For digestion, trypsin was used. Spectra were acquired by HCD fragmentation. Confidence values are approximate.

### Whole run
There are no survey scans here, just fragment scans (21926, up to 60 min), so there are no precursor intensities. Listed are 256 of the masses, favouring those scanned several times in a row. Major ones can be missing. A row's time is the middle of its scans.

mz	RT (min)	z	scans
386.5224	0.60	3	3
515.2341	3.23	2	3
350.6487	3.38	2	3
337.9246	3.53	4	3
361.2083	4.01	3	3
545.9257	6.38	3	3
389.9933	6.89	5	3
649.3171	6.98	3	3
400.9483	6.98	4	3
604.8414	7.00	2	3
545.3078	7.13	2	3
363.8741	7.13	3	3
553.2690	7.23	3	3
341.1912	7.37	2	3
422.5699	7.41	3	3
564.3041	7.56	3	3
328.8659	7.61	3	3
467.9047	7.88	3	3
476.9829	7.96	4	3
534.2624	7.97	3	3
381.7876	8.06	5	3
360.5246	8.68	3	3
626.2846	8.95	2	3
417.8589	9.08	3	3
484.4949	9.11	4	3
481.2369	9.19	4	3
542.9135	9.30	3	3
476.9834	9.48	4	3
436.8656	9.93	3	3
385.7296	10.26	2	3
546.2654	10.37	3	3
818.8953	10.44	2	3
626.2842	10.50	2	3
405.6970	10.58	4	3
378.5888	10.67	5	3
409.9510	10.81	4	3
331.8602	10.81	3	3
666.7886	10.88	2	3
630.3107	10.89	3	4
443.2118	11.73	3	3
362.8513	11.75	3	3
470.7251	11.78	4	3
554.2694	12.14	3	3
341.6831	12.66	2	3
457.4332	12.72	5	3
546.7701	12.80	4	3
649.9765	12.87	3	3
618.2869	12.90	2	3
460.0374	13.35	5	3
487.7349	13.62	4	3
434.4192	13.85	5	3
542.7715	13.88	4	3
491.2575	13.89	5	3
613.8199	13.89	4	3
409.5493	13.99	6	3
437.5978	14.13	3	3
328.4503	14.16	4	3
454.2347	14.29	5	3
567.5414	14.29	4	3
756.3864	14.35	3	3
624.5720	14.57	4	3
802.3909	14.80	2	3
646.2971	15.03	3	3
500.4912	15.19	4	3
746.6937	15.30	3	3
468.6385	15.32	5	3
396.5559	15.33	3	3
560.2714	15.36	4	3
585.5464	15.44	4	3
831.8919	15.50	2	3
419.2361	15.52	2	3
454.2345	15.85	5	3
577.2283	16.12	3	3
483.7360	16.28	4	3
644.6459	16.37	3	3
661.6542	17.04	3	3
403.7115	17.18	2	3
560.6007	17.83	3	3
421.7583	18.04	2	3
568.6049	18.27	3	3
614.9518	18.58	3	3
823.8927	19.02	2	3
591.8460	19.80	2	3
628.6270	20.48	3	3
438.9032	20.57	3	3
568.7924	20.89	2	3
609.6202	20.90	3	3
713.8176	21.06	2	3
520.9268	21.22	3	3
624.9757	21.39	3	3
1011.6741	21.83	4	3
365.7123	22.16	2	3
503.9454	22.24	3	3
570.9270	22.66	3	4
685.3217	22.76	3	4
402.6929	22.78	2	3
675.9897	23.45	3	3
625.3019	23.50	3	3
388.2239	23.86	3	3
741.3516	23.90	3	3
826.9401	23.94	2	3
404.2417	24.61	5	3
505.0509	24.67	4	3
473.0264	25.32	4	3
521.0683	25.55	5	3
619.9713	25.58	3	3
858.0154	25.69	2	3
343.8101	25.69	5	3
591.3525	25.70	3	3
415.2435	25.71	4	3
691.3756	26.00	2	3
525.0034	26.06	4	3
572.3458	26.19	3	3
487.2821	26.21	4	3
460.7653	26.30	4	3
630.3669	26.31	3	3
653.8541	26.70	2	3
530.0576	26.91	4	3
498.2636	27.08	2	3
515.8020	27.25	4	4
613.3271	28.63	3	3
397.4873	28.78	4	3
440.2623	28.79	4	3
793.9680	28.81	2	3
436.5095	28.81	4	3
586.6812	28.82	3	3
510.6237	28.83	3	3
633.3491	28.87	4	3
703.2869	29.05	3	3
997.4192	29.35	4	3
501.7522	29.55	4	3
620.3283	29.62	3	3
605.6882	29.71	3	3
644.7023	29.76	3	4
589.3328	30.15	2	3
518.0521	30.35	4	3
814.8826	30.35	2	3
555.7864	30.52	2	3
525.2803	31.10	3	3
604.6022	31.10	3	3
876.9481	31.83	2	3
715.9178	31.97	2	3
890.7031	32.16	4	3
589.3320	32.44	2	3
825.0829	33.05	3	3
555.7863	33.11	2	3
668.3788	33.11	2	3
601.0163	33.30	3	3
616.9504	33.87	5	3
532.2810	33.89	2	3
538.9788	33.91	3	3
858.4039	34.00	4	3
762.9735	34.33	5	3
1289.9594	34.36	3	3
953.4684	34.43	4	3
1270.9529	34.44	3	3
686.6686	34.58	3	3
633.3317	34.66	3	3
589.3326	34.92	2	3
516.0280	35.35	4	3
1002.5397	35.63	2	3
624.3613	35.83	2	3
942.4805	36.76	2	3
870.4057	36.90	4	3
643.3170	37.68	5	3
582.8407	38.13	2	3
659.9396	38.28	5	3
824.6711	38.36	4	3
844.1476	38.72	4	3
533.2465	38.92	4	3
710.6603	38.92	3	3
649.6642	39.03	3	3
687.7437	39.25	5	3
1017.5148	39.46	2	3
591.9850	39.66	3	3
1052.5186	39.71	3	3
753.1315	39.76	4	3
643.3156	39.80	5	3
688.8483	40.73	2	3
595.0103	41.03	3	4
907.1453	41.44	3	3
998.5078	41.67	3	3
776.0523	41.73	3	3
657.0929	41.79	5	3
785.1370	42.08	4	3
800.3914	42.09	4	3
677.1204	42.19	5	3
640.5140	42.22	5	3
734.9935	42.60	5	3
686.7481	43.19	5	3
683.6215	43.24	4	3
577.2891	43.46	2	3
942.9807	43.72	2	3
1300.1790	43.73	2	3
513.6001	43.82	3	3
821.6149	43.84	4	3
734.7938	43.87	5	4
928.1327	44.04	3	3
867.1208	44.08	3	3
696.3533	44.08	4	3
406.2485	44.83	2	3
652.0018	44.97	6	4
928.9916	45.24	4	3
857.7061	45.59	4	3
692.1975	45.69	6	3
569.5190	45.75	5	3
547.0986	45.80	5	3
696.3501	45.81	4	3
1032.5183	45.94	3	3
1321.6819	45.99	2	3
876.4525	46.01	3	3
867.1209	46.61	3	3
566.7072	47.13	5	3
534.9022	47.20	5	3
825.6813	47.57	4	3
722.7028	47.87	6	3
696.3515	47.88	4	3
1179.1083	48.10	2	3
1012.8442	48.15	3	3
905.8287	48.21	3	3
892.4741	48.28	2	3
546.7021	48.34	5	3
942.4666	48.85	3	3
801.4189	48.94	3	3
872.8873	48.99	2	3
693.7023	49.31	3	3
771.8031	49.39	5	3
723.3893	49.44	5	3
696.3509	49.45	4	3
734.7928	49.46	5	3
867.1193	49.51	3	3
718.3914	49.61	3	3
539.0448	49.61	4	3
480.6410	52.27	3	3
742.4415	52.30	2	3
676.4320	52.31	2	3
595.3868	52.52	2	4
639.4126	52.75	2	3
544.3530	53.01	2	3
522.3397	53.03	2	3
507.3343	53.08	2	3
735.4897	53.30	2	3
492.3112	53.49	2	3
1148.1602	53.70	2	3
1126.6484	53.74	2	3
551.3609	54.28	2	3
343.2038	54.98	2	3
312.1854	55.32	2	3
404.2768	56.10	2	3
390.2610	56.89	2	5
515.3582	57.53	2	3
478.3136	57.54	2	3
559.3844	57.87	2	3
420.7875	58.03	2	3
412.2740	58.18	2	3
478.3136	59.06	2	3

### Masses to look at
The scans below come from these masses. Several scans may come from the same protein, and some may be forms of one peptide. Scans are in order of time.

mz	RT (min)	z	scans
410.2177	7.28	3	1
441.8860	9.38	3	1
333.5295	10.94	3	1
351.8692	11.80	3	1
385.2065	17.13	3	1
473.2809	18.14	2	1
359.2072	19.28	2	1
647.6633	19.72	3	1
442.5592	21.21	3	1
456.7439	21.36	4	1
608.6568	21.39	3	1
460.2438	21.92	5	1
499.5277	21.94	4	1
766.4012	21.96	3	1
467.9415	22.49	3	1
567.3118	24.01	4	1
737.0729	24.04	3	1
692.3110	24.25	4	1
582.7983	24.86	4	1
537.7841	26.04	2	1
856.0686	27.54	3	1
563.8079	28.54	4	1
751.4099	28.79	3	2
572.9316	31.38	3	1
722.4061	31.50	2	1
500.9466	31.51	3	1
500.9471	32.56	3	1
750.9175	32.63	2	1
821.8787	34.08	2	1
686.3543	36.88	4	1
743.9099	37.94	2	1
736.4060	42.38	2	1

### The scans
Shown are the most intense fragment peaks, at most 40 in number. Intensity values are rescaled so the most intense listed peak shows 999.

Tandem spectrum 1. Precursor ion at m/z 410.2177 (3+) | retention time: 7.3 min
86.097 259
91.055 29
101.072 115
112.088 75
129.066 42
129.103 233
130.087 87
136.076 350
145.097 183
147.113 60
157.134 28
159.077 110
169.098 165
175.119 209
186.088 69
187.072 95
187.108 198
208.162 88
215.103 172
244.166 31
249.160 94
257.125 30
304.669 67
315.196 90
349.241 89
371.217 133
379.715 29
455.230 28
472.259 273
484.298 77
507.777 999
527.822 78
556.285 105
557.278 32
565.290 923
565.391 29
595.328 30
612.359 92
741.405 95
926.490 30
Possible identities:
1. VDAGQEQLGRR - 99%
Ions assigned: 86.097: immonium L/I | 101.072: immonium Q | 112.088: immonium R-NH3 | 129.066: int. AG | 159.077: int. DA-CO | 175.119: y1 | 186.088: int. GQ | 187.072: int. DA | 187.108: a2 | 215.103: b2 | 257.125: int. AGQ | 315.196: y5^2+ | 371.217: y3-NH3 | 379.715: y6^2+ | 472.259: y8^2+ | 484.298: y4-NH3 | 507.777: y9^2+ | 556.285: y10-H2O^2+ | 565.290: y10^2+ | 612.359: y5-NH3 | 741.405: y6-NH3 | 926.490: y8-NH3

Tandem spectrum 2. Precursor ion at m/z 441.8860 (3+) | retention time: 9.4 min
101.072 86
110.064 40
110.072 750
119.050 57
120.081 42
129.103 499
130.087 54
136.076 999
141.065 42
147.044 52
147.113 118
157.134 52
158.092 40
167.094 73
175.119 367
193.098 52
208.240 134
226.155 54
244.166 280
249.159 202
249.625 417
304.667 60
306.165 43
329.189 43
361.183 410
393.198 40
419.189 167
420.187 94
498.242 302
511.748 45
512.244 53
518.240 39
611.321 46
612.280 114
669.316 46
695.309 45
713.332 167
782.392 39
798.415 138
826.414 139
Possible identities:
1. YRYETLHADR - 99%
Ions assigned: 110.072: immonium H | 136.076: immonium Y | 158.092: y1-NH3 | 175.119: y1 | 249.625: y4^2+ | 306.165: y5^2+ | 361.183: y3 | 498.242: y4 | 611.321: y5 | 612.280: b4 | 695.309: b5-H2O | 713.332: b5 | 798.415: a6 | 826.414: b6

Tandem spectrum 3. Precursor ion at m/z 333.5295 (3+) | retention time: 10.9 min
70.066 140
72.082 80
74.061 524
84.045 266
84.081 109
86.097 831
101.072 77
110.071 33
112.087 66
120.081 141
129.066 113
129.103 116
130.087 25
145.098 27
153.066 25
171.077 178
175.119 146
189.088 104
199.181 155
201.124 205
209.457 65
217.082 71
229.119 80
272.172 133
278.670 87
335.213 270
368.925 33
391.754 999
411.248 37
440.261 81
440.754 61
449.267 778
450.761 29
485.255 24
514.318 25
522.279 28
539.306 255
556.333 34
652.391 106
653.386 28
Possible identities:
1. TDLIQRPR - 99%
Ions assigned: 70.066: immonium P | 74.061: a1 | 84.045: immonium Q-NH3 | 86.097: immonium L/I | 101.072: immonium Q | 112.087: immonium R-NH3 | 175.119: y1 | 189.088: a2 | 201.124: int. DL-CO | 217.082: b2 | 229.119: int. DL | 272.172: y2 | 278.670: y4^2+ | 335.213: y5^2+ | 391.754: y6^2+ | 411.248: y3-NH3 | 440.261: y7-H2O^2+ | 440.754: y7-NH3^2+ | 449.267: y7^2+ | 539.306: y4-NH3 | 556.333: y4 | 652.391: y5-NH3

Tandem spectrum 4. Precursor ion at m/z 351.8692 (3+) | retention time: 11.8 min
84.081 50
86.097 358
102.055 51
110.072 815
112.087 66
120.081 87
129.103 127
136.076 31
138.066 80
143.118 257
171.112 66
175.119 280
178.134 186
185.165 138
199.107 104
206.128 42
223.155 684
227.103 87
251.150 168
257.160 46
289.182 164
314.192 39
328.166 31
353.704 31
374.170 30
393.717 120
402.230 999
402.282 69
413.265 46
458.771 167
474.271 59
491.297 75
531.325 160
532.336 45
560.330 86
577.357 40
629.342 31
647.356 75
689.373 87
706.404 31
Possible identities:
1. HIPEFVRR - 99%
Ions assigned: 86.097: immonium L/I | 102.055: immonium E | 110.072: immonium H | 112.087: immonium R-NH3 | 120.081: immonium F | 175.119: y1 | 199.107: int. PE-CO | 223.155: a2 | 227.103: int. PE | 251.150: b2 | 289.182: y4^2+ | 314.192: y2-NH3 | 353.704: y5^2+ | 374.170: int. PEF | 393.717: y6-NH3^2+ | 402.230: y6^2+ | 413.265: y3-NH3 | 458.771: y7^2+ | 560.330: y4-NH3 | 577.357: y4 | 629.342: int. PEFVR | 689.373: y5-NH3 | 706.404: y5

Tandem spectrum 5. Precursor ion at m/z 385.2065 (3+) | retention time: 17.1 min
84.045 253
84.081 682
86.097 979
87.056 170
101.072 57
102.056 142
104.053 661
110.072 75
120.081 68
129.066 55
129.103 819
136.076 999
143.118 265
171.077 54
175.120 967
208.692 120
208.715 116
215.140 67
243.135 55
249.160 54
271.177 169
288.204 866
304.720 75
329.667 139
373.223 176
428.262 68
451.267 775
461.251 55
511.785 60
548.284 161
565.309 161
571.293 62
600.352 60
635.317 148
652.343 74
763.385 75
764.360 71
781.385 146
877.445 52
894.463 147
Possible identities:
1. MKLESNYLR - 99%
Ions assigned: 84.045: immonium E-H2O | 84.081: immonium K-NH3 | 86.097: immonium L/I | 87.056: immonium N | 102.056: immonium E | 104.053: immonium M | 136.076: immonium Y | 175.120: y1 | 215.140: int. LE-CO | 243.135: int. LE | 271.177: y2-NH3 | 288.204: y2 | 373.223: b3 | 451.267: y3 | 511.785: y8^2+ | 548.284: y4-NH3 | 565.309: y4 | 571.293: b5-H2O | 635.317: y5-NH3 | 652.343: y5 | 764.360: y6-NH3 | 781.385: y6 | 877.445: y7-NH3 | 894.463: y7

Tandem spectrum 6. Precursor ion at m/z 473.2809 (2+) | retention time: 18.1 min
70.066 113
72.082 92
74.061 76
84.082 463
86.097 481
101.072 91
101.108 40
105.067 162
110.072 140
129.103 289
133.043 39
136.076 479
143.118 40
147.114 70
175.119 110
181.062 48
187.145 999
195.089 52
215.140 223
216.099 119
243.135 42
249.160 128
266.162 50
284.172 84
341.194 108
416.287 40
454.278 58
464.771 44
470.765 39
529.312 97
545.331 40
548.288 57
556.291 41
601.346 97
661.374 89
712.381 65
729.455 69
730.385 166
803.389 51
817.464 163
Possible identities:
1. KGVIELMR - 99%
Ions assigned: 72.082: immonium V | 84.082: immonium K-NH3 | 86.097: immonium L/I | 101.108: a1 | 175.119: y1 | 464.771: prec-NH3^2+ | 548.288: y4 | 661.374: y5 | 817.464: y7

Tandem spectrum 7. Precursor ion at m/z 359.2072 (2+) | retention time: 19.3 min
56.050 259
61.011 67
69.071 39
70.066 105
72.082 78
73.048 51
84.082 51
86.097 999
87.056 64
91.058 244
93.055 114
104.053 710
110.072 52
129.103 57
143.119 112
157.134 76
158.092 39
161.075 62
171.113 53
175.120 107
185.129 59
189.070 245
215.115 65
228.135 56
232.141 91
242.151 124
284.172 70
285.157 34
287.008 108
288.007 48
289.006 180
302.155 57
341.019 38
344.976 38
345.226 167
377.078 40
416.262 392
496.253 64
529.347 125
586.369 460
Possible identities:
1. MGLALGR - 99%
Ions assigned: 86.097: immonium L/I | 104.053: immonium M | 143.119: int. GL-CO | 157.134: int. LA-CO | 158.092: y1-NH3 | 161.075: a2 | 171.113: int. GL | 175.120: y1 | 185.129: int. LA | 189.070: b2 | 215.115: y2-NH3 | 232.141: y2 | 242.151: int. GLA | 302.155: b3 | 345.226: y3 | 416.262: y4 | 529.347: y5 | 586.369: y6

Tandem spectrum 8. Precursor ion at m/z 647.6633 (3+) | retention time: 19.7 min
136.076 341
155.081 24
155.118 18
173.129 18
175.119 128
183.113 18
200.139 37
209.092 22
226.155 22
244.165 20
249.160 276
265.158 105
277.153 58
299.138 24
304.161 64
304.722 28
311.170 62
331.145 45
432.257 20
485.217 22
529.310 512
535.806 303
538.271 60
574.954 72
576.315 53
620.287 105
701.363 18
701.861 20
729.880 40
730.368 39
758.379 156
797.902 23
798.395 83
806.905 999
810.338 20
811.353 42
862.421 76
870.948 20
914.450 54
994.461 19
Possible identities:
1. LSQPGGSEDQRLNALAER - 99%
Ions assigned: 155.081: int. PG | 173.129: a2 | 175.119: y1 | 183.113: b2-H2O | 304.161: y2 | 311.170: b3-H2O | 535.806: y9^2+ | 538.271: y15^3+ | 701.363: y12^2+ | 701.861: y12^2+ 13C | 758.379: y14^2+ | 797.902: y15-H2O^2+ | 798.395: y15-NH3^2+ | 806.905: y15^2+ | 862.421: y16-NH3^2+ | 914.450: y17^2+

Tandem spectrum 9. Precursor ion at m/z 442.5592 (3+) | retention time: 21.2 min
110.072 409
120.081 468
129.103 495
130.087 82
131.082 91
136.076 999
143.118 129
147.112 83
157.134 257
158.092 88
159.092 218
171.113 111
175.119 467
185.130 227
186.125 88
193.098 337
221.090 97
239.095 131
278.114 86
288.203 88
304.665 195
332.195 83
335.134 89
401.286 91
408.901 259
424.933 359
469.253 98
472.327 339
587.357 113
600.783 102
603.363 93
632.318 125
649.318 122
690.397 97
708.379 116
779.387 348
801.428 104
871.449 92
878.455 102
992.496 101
Possible identities:
1. LGYNVFYHGQK - 99%
Ions assigned: 110.072: immonium H | 120.081: immonium F | 129.103: y1-H2O | 130.087: y1-NH3 | 136.076: immonium Y | 143.118: a2 | 147.112: y1 | 171.113: b2 | 332.195: y3 | 335.134: int. GYN | 469.253: y4 | 632.318: y5 | 779.387: y6 | 878.455: y7 | 992.496: y8

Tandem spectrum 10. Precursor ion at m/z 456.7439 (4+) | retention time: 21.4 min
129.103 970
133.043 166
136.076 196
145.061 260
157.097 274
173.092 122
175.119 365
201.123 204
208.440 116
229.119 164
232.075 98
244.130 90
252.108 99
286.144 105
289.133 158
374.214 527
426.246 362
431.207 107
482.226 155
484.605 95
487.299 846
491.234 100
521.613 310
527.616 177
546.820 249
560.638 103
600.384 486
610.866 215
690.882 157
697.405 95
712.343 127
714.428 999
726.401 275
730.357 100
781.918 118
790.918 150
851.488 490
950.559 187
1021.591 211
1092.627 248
Possible identities:
1. SGVEAC(cam)KAAVHNLLAQR - 99%
Ions assigned: 129.103: int. GV-CO | 133.043: immonium C(cam) | 145.061: b2 | 157.097: int. GV | 175.119: y1 | 201.123: int. VE-CO | 229.119: int. VE | 232.075: int. AC(cam) | 244.130: b3 | 252.108: int. HN | 289.133: int. C(cam)K | 374.214: y3 | 426.246: y7^2+ | 431.207: int. AC(cam)KA | 484.605: y13^3+ | 487.299: y4 | 527.616: y14^3+ | 546.820: y10^2+ | 560.638: y15^3+ | 600.384: y5 | 610.866: y11^2+ | 690.882: y12^2+ | 697.405: y6-NH3 | 714.428: y6 | 726.401: y13^2+ | 781.918: y14-H2O^2+ | 790.918: y14^2+ | 851.488: y7 | 950.559: y8 | 1021.591: y9 | 1092.627: y10

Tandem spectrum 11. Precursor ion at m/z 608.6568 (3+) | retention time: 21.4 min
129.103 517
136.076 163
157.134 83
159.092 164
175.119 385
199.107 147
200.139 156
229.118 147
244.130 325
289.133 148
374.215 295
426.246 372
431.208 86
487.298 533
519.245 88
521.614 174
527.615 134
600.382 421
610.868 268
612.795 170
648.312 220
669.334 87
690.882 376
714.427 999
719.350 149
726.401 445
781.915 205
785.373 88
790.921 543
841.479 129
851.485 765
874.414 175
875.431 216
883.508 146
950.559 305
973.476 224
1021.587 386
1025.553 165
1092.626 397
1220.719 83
Same neutral mass as scan 10, at another charge and at about the same time. Shared peaks include scan 10's y8, y9, y10, y11^2+, y12^2+, y13^2+, y14^2+ and y14^3+.
Possible identities:
1. SGVEAC(cam)KAAVHNLLAQR - 99%
Ions assigned: 175.119: y1 | 200.139: int. KA | 229.118: int. VE | 244.130: b3 | 289.133: int. C(cam)K | 374.215: y3 | 426.246: y7^2+ | 431.208: int. AC(cam)KA | 487.298: y4 | 527.615: y14^3+ | 600.382: y5 | 610.868: y11^2+ | 612.795: b12^2+ | 669.334: b13^2+ | 690.882: y12^2+ | 714.427: y6 | 726.401: y13^2+ | 781.915: y14-H2O^2+ | 790.921: y14^2+ | 851.485: y7 | 874.414: b9 | 950.559: y8 | 973.476: b10 | 1021.587: y9 | 1092.626: y10 | 1220.719: y11

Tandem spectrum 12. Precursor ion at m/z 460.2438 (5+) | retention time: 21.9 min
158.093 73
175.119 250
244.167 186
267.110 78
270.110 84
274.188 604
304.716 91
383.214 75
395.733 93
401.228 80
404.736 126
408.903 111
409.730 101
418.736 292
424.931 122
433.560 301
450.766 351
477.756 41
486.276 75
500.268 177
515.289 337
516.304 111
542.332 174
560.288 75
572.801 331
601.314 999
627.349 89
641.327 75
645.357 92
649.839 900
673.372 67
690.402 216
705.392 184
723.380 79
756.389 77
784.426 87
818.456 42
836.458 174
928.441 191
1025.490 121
Possible identities:
1. IKHEIGSAYPGDEVREIEVR - 99%
Ions assigned: 158.093: y1-NH3 | 175.119: y1 | 267.110: int. HE | 270.110: int. PGD | 274.188: y2 | 383.214: b7^2+ | 401.228: y6^2+ | 409.730: b8-H2O^2+ | 418.736: b8^2+ | 433.560: y11^3+ | 450.766: y7^2+ | 500.268: b9^2+ | 515.289: y8^2+ | 572.801: y9^2+ | 601.314: y10^2+ | 627.349: y5-H2O | 641.327: y11-NH3^2+ | 645.357: y5 | 649.839: y11^2+ | 784.426: y6-NH3 | 818.456: b8-H2O | 836.458: b8

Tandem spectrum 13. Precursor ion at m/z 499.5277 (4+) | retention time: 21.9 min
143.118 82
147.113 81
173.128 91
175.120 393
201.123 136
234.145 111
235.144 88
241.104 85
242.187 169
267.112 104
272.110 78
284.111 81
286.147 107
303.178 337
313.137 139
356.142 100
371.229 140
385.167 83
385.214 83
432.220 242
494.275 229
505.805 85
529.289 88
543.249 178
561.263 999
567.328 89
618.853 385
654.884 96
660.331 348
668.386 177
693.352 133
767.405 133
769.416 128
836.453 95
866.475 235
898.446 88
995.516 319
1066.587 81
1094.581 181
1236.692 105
Possible identities:
1. LKEVAEIRAPEVVEEQR - 99%
Ions assigned: 175.120: y1 | 242.187: b2 | 286.147: y2-NH3 | 303.178: y2 | 371.229: b3 | 432.220: y3 | 505.805: b9^2+ | 543.249: y4-H2O | 561.263: y4 | 618.853: b11^2+ | 660.331: y5 | 668.386: b12^2+ | 1236.692: b11

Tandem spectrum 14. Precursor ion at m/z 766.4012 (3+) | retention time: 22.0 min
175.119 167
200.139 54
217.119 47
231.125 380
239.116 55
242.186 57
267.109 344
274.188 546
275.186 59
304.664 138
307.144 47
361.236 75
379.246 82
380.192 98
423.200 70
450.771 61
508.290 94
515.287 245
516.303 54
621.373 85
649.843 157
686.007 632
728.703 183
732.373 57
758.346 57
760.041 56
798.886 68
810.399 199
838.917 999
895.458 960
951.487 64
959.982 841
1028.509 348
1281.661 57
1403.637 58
Same neutral mass as scan 12, in a different charge state and at about the same time. Recurring here: that scan's y1, y2, y7^2+, y8^2+ and y11^2+.
Possible identities:
1. IKHEIGSAYPGDEVREIEVR - 99%
Ions assigned: 175.119: y1 | 239.116: int. HE-CO | 242.186: b2 | 267.109: int. HE | 274.188: y2 | 361.236: b3-H2O | 379.246: b3 | 380.192: int. HEI | 450.771: y7^2+ | 508.290: b4 | 515.287: y8^2+ | 621.373: b5 | 649.843: y11^2+ | 686.007: y18^3+ | 728.703: y19^3+ | 810.399: y14^2+ | 838.917: y15^2+ | 895.458: y16^2+ | 959.982: y17^2+ | 1028.509: y18^2+

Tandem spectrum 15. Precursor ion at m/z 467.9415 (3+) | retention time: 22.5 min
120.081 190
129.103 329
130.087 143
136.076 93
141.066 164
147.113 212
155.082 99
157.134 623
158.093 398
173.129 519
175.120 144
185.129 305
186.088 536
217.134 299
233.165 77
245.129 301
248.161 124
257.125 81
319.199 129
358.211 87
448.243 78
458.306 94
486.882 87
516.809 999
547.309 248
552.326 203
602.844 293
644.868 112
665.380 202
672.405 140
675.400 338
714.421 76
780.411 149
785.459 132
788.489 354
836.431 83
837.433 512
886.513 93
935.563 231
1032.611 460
Possible identities:
1. LANAPFIKVEATK - 99%
Ions assigned: 120.081: immonium F | 129.103: y1-H2O | 130.087: y1-NH3 | 147.113: y1 | 157.134: a2 | 158.093: int. AN-CO | 185.129: b2 | 186.088: int. AN | 217.134: int. PF-CO | 245.129: int. PF | 248.161: y2 | 257.125: int. ANA | 319.199: y3 | 358.211: int. PFI | 448.243: y4 | 516.809: y9^2+ | 547.309: y5 | 552.326: y10^2+ | 644.868: y12^2+ | 675.400: y6 | 714.421: int. PFIKVE | 788.489: y7 | 935.563: y8 | 1032.611: y9

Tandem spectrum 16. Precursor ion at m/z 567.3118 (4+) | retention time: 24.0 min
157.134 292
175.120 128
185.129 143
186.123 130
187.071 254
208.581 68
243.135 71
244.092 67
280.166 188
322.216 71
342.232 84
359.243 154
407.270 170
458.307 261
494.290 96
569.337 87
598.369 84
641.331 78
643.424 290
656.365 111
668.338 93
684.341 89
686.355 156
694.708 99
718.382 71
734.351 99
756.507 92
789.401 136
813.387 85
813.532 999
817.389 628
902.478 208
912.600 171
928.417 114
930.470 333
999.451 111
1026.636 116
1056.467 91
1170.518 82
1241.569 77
Possible identities:
1. LADLRGQNEDQNVGIK(cam)VALR - 90%
Ions assigned: 157.134: a2 | 175.120: y1 | 185.129: b2 | 187.071: int. AD | 244.092: int. NE | 322.216: y5^2+ | 359.243: y3 | 407.270: y7^2+ | 458.307: y4 | 569.337: b5 | 643.424: y5 | 656.365: y17^3+ | 694.708: y18^3+ | 718.382: y19^3+ | 756.507: y6 | 813.532: y7 | 912.600: y8 | 1026.636: y9

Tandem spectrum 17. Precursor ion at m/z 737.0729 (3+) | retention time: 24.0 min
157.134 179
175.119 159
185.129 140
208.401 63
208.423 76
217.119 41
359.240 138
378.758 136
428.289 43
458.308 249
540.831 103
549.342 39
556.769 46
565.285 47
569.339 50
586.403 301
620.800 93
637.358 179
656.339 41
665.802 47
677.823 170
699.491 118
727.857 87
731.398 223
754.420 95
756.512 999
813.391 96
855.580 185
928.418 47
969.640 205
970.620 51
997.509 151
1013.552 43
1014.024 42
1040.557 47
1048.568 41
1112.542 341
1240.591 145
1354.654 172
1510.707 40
Relative to scan 16, this peptide measures about 57.02 Da lighter. Shared peaks include scan 16's b2, b5, y1, y3 and y4. Shifted by that mass, divided by the ion's charge: that scan's y5 to 586.403, y6 to 699.491, y7 to 756.512, y7^2+ to 378.758, y8 to 855.580.
Possible identities:
1. LADLRGQNEDQNVGIKVALR - 99%
Ions assigned: 157.134: a2 | 175.119: y1 | 185.129: b2 | 359.240: y3 | 378.758: y7^2+ | 428.289: y8^2+ | 458.308: y4 | 540.831: y10-NH3^2+ | 549.342: y10^2+ | 556.769: b10^2+ | 569.339: b5 | 586.403: y5 | 620.800: b11^2+ | 637.358: y17^3+ | 677.823: b12^2+ | 699.491: y6 | 731.398: prec-NH3^3+ | 754.420: b7 | 756.512: y7 | 855.580: y8 | 997.509: b9 | 1048.568: y19^2+ | 1112.542: b10 | 1240.591: b11 | 1354.654: b12 | 1510.707: b14

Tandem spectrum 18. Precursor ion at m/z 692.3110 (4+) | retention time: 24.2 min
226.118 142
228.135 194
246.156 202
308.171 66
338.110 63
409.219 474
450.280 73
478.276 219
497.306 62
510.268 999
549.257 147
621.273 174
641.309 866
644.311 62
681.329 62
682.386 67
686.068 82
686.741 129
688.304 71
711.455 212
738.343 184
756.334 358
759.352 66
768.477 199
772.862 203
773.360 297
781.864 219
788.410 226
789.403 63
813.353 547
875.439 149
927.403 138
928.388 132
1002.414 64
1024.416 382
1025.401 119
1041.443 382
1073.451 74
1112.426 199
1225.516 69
Possible identities:
1. AVGLHYFSKGN(deam)GENSYGGNGDMTYAR - 90%
Ions assigned: 228.135: b3 | 246.156: y2 | 308.171: int. GLH | 409.219: y3 | 450.280: a5 | 478.276: b5 | 510.268: y4 | 641.309: y5 | 681.329: b13^2+ | 738.343: b14^2+ | 756.334: y6 | 772.862: b15-H2O^2+ | 773.360: b15-NH3^2+ | 781.864: b15^2+ | 788.410: b7 | 813.353: y7 | 875.439: b8 | 927.403: y8 | 1024.416: y10-NH3 | 1041.443: y10

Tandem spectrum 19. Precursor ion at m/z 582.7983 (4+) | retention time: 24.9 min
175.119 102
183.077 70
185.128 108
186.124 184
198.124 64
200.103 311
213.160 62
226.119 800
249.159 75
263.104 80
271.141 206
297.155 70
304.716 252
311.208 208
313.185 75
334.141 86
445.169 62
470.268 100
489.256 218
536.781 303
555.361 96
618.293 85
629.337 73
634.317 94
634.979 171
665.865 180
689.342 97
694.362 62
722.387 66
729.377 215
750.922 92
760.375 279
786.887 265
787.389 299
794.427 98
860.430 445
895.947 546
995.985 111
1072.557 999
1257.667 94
Possible identities:
1. GPAIAQAFDAEGKPSKAAEGWAR - 99%
Ions assigned: 175.119: y1 | 185.128: int. AI | 186.124: int. GK | 198.124: a3 | 200.103: int. AQ | 226.119: b3 | 263.104: int. FD | 271.141: int. AQA | 313.185: int. IAQ | 334.141: int. AFD | 489.256: y4 | 536.781: y10^2+ | 618.293: y5 | 629.337: y12^2+ | 689.342: y6 | 729.377: y14^2+ | 760.375: y7 | 786.887: y15^2+ | 787.389: y15^2+ 13C | 860.430: y16^2+ | 895.947: y17^2+ | 1072.557: y10 | 1257.667: y12

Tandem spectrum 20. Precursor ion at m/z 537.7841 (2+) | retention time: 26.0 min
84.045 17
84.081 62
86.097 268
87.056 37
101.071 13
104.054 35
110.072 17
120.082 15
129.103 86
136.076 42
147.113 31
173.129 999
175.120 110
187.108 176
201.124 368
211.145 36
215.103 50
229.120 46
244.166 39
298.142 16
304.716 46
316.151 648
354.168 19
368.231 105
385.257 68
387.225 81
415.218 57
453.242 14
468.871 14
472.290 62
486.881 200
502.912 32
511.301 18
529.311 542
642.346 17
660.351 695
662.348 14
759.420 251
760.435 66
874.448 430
Possible identities:
1. SLDVMGSPIR - 99%
Ions assigned: 86.097: immonium L/I | 104.054: immonium M | 173.129: a2 | 175.120: y1 | 187.108: int. DV-CO | 201.124: b2 | 211.145: int. PI | 215.103: int. DV | 229.120: int. LD | 298.142: b3-H2O | 316.151: b3 | 368.231: y3-NH3 | 385.257: y3 | 387.225: a4 | 415.218: b4 | 472.290: y4 | 511.301: y5-H2O | 529.311: y5 | 642.346: y6-H2O | 660.351: y6 | 759.420: y7 | 874.448: y8

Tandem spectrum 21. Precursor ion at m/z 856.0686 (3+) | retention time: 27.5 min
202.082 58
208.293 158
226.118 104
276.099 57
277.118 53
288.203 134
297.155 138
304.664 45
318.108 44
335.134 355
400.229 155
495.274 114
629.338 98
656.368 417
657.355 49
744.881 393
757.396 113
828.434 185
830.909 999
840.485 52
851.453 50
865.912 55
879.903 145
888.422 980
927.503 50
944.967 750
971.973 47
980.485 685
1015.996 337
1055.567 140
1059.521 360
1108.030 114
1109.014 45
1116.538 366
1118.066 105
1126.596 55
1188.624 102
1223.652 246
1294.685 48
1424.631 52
Possible identities:
1. NGYNSAALN(deam)GDMNQALREQTLER - 90%
Ions assigned: 202.082: int. NS | 318.108: b3-NH3 | 335.134: b3 | 744.881: y12^2+ | 757.396: y6-H2O | 830.909: y14^2+ | 879.903: y15-NH3^2+ | 888.422: y15^2+ | 944.967: y16^2+ | 971.973: y17-NH3^2+ | 980.485: y17^2+ | 1015.996: y18^2+ | 1059.521: y19^2+ | 1108.030: y20-NH3^2+ | 1116.538: y20^2+

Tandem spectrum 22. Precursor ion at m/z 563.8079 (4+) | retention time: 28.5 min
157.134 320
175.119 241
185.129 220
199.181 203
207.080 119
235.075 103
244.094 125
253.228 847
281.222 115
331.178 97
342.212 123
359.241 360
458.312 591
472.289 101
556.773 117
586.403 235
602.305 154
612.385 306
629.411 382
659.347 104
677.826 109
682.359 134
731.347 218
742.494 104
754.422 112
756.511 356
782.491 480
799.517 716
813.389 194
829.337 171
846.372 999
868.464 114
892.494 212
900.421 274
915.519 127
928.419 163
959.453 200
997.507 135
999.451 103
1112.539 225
Compared with scan 16, this peptide measures about 14.02 Da lighter. The peaks in common include that scan's b2, y1, y3 and y4. Shifted by that mass: that scan's y5 to 629.411, y6 to 742.494, y7 to 799.517.
Possible identities:
1. LADLRGQNEDQNVGIK(carb)VALR - 90%
Ions assigned: 157.134: a2 | 175.119: y1 | 185.129: b2 | 244.094: int. NE | 342.212: y3-NH3 | 359.241: y3 | 458.312: y4 | 556.773: b10^2+ | 612.385: y5-NH3 | 629.411: y5 | 677.826: b12^2+ | 742.494: y6 | 754.422: b7 | 782.491: y7-NH3 | 799.517: y7 | 868.464: b8 | 997.507: b9 | 1112.539: b10

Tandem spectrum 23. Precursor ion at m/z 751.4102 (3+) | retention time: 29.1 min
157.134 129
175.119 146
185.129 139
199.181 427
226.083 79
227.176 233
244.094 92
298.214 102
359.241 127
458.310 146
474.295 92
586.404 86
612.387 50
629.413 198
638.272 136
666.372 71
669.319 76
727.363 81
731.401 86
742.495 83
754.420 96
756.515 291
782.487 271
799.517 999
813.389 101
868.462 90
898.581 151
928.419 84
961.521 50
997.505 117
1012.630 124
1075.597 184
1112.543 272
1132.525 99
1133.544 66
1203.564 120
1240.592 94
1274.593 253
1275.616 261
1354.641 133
The same neutral mass as scan 22, at another charge. Recurring here: that scan's b9, b10, y1, y3, y4, y5, y6 and y7.
Possible identities:
1. LADLRGQNEDQNVGIK(carb)VALR - 90%
Ions assigned: 157.134: a2 | 175.119: y1 | 185.129: b2 | 226.083: int. NE-H2O | 244.094: int. NE | 359.241: y3 | 458.310: y4 | 612.387: y5-NH3 | 629.413: y5 | 669.319: b12-NH3^2+ | 727.363: b13^2+ | 742.495: y6 | 754.420: b7 | 782.487: y7-NH3 | 799.517: y7 | 868.462: b8 | 898.581: y8 | 997.505: b9 | 1012.630: y9 | 1112.543: b10 | 1240.592: b11 | 1354.641: b12

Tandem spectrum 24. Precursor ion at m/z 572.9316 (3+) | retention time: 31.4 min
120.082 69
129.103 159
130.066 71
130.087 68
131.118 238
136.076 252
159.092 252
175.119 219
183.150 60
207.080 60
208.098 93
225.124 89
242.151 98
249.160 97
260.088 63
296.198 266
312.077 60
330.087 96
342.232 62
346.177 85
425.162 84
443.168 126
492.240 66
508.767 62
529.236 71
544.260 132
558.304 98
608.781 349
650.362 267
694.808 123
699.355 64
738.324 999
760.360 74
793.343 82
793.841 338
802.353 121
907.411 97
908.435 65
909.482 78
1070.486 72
Possible identities:
1. LQSGDEYFREMWR - 99%
Ions assigned: 120.082: immonium F | 136.076: immonium Y | 159.092: immonium W | 175.119: y1 | 225.124: b2-NH3 | 242.151: b2 | 260.088: int. SGD | 492.240: y3 | 544.260: y7^2+ | 608.781: y8^2+ | 694.808: y10^2+ | 738.324: y11^2+ | 760.360: y5-NH3 | 793.343: b7 | 793.841: y12-NH3^2+ | 802.353: y12^2+ | 1070.486: y7-NH3

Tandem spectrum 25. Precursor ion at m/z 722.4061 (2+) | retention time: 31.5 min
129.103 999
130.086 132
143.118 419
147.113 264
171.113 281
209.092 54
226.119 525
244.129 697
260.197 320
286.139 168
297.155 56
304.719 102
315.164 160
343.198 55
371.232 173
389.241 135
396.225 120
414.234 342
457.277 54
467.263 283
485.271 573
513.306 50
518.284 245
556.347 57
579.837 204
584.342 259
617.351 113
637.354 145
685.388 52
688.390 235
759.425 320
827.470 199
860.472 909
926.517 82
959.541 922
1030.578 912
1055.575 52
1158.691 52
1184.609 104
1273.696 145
Possible identities:
1. GIDKAVTAAVEELK - 99%
Ions assigned: 129.103: y1-H2O | 130.086: y1-NH3 | 143.118: a2 | 147.113: y1 | 171.113: b2 | 244.129: int. DK | 260.197: y2 | 286.139: b3 | 315.164: int. DKA | 343.198: b7^2+ | 371.232: y3-H2O | 389.241: y3 | 396.225: b4-H2O | 414.234: b4 | 457.277: a5 | 467.263: b5-H2O | 485.271: b5 | 518.284: y4 | 556.347: a6 | 579.837: y11^2+ | 584.342: b6 | 617.351: y5 | 637.354: y12^2+ | 685.388: b7 | 688.390: y6 | 759.425: y7 | 827.470: b9 | 860.472: y8 | 959.541: y9 | 1030.578: y10 | 1055.575: b11 | 1184.609: b12 | 1273.696: y12

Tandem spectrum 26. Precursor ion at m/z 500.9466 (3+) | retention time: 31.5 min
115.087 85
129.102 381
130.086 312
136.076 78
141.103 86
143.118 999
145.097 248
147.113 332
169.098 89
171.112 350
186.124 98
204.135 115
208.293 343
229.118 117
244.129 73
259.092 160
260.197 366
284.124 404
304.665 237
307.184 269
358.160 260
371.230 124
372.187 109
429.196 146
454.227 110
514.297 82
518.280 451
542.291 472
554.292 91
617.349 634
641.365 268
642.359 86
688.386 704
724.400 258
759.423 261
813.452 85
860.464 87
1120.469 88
Possible identities:
1. GIDK(cam)AVTAAVEELK - 40%
2. GID(cam)KAVTAAVEELK - 20%
3. (cam)-GIDKAVTAAVEELK - 10%
Ions assigned for the first candidate: 129.102: y1-H2O | 130.086: y1-NH3 | 143.118: a2 | 147.113: y1 | 171.112: b2 | 229.118: int. ID | 244.129: int. TAA | 259.092: int. EE | 260.197: y2 | 358.160: int. VEE | 371.230: y3-H2O | 372.187: int. DK(cam)A | 429.196: int. AVEE | 454.227: b4-NH3 | 514.297: a5 | 518.280: y4 | 542.291: b5 | 617.349: y5 | 641.365: b6 | 688.386: y6 | 724.400: b7-H2O | 759.423: y7 | 813.452: b8 | 860.464: y8

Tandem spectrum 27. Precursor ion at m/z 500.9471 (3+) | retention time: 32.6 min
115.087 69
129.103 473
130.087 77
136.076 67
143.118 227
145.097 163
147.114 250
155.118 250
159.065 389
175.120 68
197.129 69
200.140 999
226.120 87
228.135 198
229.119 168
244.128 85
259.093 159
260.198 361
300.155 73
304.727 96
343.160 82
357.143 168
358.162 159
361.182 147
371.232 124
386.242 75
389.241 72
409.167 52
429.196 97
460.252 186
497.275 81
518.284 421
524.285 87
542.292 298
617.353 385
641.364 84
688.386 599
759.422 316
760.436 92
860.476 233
Relative to scan 25, this peptide measures about 57.02 Da heavier. Recurring here: scan 25's y1, y2, y3, y4, y5, y6, y7 and y8. Shifted by that mass: scan 25's b2 to 228.135, b3 to 343.160, b5 to 542.292, b6 to 641.364.
Possible identities:
1. (cam)-GIDKAVTAAVEELK - 70%
Ions assigned: 129.103: y1-H2O | 130.087: y1-NH3 | 147.114: y1 | 200.140: a2 | 228.135: b2 | 229.119: int. ID | 244.128: int. DK | 259.093: int. EE | 260.198: y2 | 300.155: int. AVE | 343.160: b3 | 358.162: int. VEE | 371.232: y3-H2O | 389.241: y3 | 429.196: int. AVEE | 518.284: y4 | 524.285: b5-H2O | 542.292: b5 | 617.353: y5 | 641.364: b6 | 688.386: y6 | 759.422: y7 | 860.476: y8

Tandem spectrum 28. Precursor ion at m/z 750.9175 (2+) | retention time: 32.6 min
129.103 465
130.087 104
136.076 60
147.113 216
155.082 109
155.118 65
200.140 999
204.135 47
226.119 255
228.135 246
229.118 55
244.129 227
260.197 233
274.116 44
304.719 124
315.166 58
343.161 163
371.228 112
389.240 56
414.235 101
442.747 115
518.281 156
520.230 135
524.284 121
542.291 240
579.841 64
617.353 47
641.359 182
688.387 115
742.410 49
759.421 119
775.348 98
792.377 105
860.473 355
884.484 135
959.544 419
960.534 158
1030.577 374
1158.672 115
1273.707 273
Against scan 25, the neutral mass is about 57.02 Da heavier. The peaks in common include that scan's y5, y6, y7, y8, y9, y10, y11^2+ and y12. Shifted by that mass: that scan's b2 to 228.135, b3 to 343.161, b5 to 542.291, b6 to 641.359, b7 to 742.410.
Possible identities:
1. (cam)-GIDKAVTAAVEELK - 70%
Ions assigned: 129.103: y1-H2O | 130.087: y1-NH3 | 147.113: y1 | 200.140: a2 | 228.135: b2 | 229.118: int. ID | 244.129: int. DK | 260.197: y2 | 315.166: a3 | 343.161: b3 | 371.228: y3-H2O | 389.240: y3 | 414.235: int. DKAV | 442.747: b9^2+ | 518.281: y4 | 524.284: b5-H2O | 542.291: b5 | 579.841: y11^2+ | 617.353: y5 | 641.359: b6 | 688.387: y6 | 742.410: b7 | 759.421: y7 | 860.473: y8 | 884.484: b9 | 959.544: y9 | 1030.577: y10 | 1158.672: y11 | 1273.707: y12

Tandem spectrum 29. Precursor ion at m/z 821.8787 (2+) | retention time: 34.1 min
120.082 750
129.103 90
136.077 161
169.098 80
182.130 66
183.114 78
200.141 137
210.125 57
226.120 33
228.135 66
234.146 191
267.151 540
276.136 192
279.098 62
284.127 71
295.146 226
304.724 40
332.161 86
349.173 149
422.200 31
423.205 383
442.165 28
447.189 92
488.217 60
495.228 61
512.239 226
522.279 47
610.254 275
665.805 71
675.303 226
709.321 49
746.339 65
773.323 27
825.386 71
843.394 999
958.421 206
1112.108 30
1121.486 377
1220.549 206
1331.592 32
Possible identities:
1. FFQVYDPAYYDSK - 99%
Ions assigned: 120.082: immonium F | 129.103: y1-H2O | 136.077: immonium Y | 169.098: int. PA | 200.141: int. QV-CO | 228.135: int. QV | 234.146: y2 | 267.151: a2 | 276.136: int. FQ | 279.098: int. YD | 284.127: int. DPA | 295.146: b2 | 332.161: int. PAY | 349.173: y3 | 422.200: y7^2+ | 423.205: b3 | 442.165: int. YYD | 447.189: int. YDPA | 495.228: int. PAYY | 512.239: y4 | 522.279: b4 | 610.254: int. PAYYD | 665.805: y11-H2O^2+ | 675.303: y5 | 746.339: y6 | 825.386: y7-H2O | 843.394: y7 | 958.421: y8 | 1121.486: y9 | 1220.549: y10 | 1331.592: y11-NH3

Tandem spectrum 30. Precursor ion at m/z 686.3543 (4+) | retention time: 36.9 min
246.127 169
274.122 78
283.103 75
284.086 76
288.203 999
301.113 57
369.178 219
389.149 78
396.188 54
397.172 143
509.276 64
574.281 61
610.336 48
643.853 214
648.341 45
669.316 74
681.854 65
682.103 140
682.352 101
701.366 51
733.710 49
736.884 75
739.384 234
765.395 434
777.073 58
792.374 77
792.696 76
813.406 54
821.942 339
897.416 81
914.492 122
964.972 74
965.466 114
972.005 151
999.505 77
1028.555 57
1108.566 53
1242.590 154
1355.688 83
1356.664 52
Possible identities:
1. QGDLIC(cam)LDGKLGADGNALFRQPDLR - 99%
Ions assigned: 246.127: int. IC(cam)-CO | 274.122: int. IC(cam) | 283.103: b3-H2O | 284.086: b3-NH3 | 288.203: y2 | 301.113: b3 | 389.149: int. C(cam)LD | 396.188: b4-H2O | 397.172: b4-NH3 | 509.276: b5-H2O | 610.336: y5-H2O | 643.853: y11^2+ | 648.341: y18^3+ | 681.854: prec-H2O^4+ | 682.103: prec-NH3^4+ | 682.352: prec-NH3^4+ 13C | 701.366: y12^2+ | 736.884: y13^2+ | 739.384: y20^3+ | 765.395: y14^2+ | 777.073: y21^3+ | 821.942: y15^2+ | 897.416: b8-H2O | 914.492: y17^2+ | 972.005: y18^2+ | 1028.555: y19^2+ | 1108.566: y20^2+

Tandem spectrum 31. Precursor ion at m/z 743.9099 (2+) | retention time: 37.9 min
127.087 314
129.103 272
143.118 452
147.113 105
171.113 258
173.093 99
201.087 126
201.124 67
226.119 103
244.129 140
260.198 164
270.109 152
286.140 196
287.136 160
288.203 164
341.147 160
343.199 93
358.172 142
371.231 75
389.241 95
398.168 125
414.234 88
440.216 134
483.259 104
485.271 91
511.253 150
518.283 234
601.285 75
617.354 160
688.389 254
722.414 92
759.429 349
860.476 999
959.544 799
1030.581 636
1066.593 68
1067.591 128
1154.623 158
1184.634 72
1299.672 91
Possible identities: no reliable match

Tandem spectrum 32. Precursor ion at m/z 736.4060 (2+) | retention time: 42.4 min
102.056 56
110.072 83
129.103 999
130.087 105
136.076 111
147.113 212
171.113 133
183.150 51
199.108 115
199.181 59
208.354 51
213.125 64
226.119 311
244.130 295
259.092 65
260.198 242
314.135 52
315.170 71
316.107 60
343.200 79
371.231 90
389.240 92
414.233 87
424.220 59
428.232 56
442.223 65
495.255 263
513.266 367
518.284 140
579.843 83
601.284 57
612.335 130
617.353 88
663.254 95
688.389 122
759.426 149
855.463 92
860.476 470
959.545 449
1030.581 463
Relative to scan 25, this peptide measures about 28.00 Da heavier. The peaks in common include scan 25's y4, y5, y6, y7, y8, y9, y10 and y11^2+. Moved by the same mass: that scan's b2 to 199.108, b3 to 314.135, b5 to 513.266, b6 to 612.335, b9 to 855.463.
Possible identities:
1. (fo)-GIDKAVTAAVEELK - 85%
Ions assigned: 102.056: immonium E | 129.103: y1-H2O | 130.087: y1-NH3 | 147.113: y1 | 171.113: a2 | 199.108: b2 | 244.130: int. DK | 259.092: int. EE | 260.198: y2 | 314.135: b3 | 343.200: int. AVTA | 371.231: y3-H2O | 389.240: y3 | 414.233: int. DKAV | 424.220: b4-H2O | 428.232: b9^2+ | 495.255: b5-H2O | 513.266: b5 | 518.284: y4 | 579.843: y11^2+ | 612.335: b6 | 617.353: y5 | 688.389: y6 | 759.426: y7 | 855.463: b9 | 860.476: y8 | 959.545: y9 | 1030.581: y10

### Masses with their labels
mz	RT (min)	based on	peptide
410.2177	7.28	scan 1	VDAGQEQLGRR
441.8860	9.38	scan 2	YRYETLHADR
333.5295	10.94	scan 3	TDLIQRPR
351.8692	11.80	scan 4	HIPEFVRR
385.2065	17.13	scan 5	MKLESNYLR
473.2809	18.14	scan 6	KGVIELMR
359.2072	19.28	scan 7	MGLALGR
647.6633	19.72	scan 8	LSQPGGSEDQRLNALAER
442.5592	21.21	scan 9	LGYNVFYHGQK
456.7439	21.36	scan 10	SGVEAC(cam)KAAVHNLLAQR
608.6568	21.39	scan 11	SGVEAC(cam)KAAVHNLLAQR
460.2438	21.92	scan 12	IKHEIGSAYPGDEVREIEVR
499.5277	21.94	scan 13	LKEVAEIRAPEVVEEQR
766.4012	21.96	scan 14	IKHEIGSAYPGDEVREIEVR
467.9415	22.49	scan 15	LANAPFIKVEATK
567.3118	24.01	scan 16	LADLRGQNEDQNVGIK(cam)VALR
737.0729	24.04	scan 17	LADLRGQNEDQNVGIKVALR
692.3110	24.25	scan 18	AVGLHYFSKGN(deam)GENSYGGNGDMTYAR
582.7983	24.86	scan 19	GPAIAQAFDAEGKPSKAAEGWAR
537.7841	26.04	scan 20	SLDVMGSPIR
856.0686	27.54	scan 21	NGYNSAALN(deam)GDMNQALREQTLER
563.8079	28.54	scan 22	LADLRGQNEDQNVGIK(carb)VALR
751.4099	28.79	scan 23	LADLRGQNEDQNVGIK(carb)VALR
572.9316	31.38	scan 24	LQSGDEYFREMWR
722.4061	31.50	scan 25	GIDKAVTAAVEELK
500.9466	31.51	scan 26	GIDK(cam)AVTAAVEELK (only a guess)
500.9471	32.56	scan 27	(cam)-GIDKAVTAAVEELK (uncertain)
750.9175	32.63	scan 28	(cam)-GIDKAVTAAVEELK (uncertain)
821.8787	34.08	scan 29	FFQVYDPAYYDSK
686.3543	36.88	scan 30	QGDLIC(cam)LDGKLGADGNALFRQPDLR
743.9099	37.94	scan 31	unlabelled
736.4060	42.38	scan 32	(fo)-GIDKAVTAAVEELK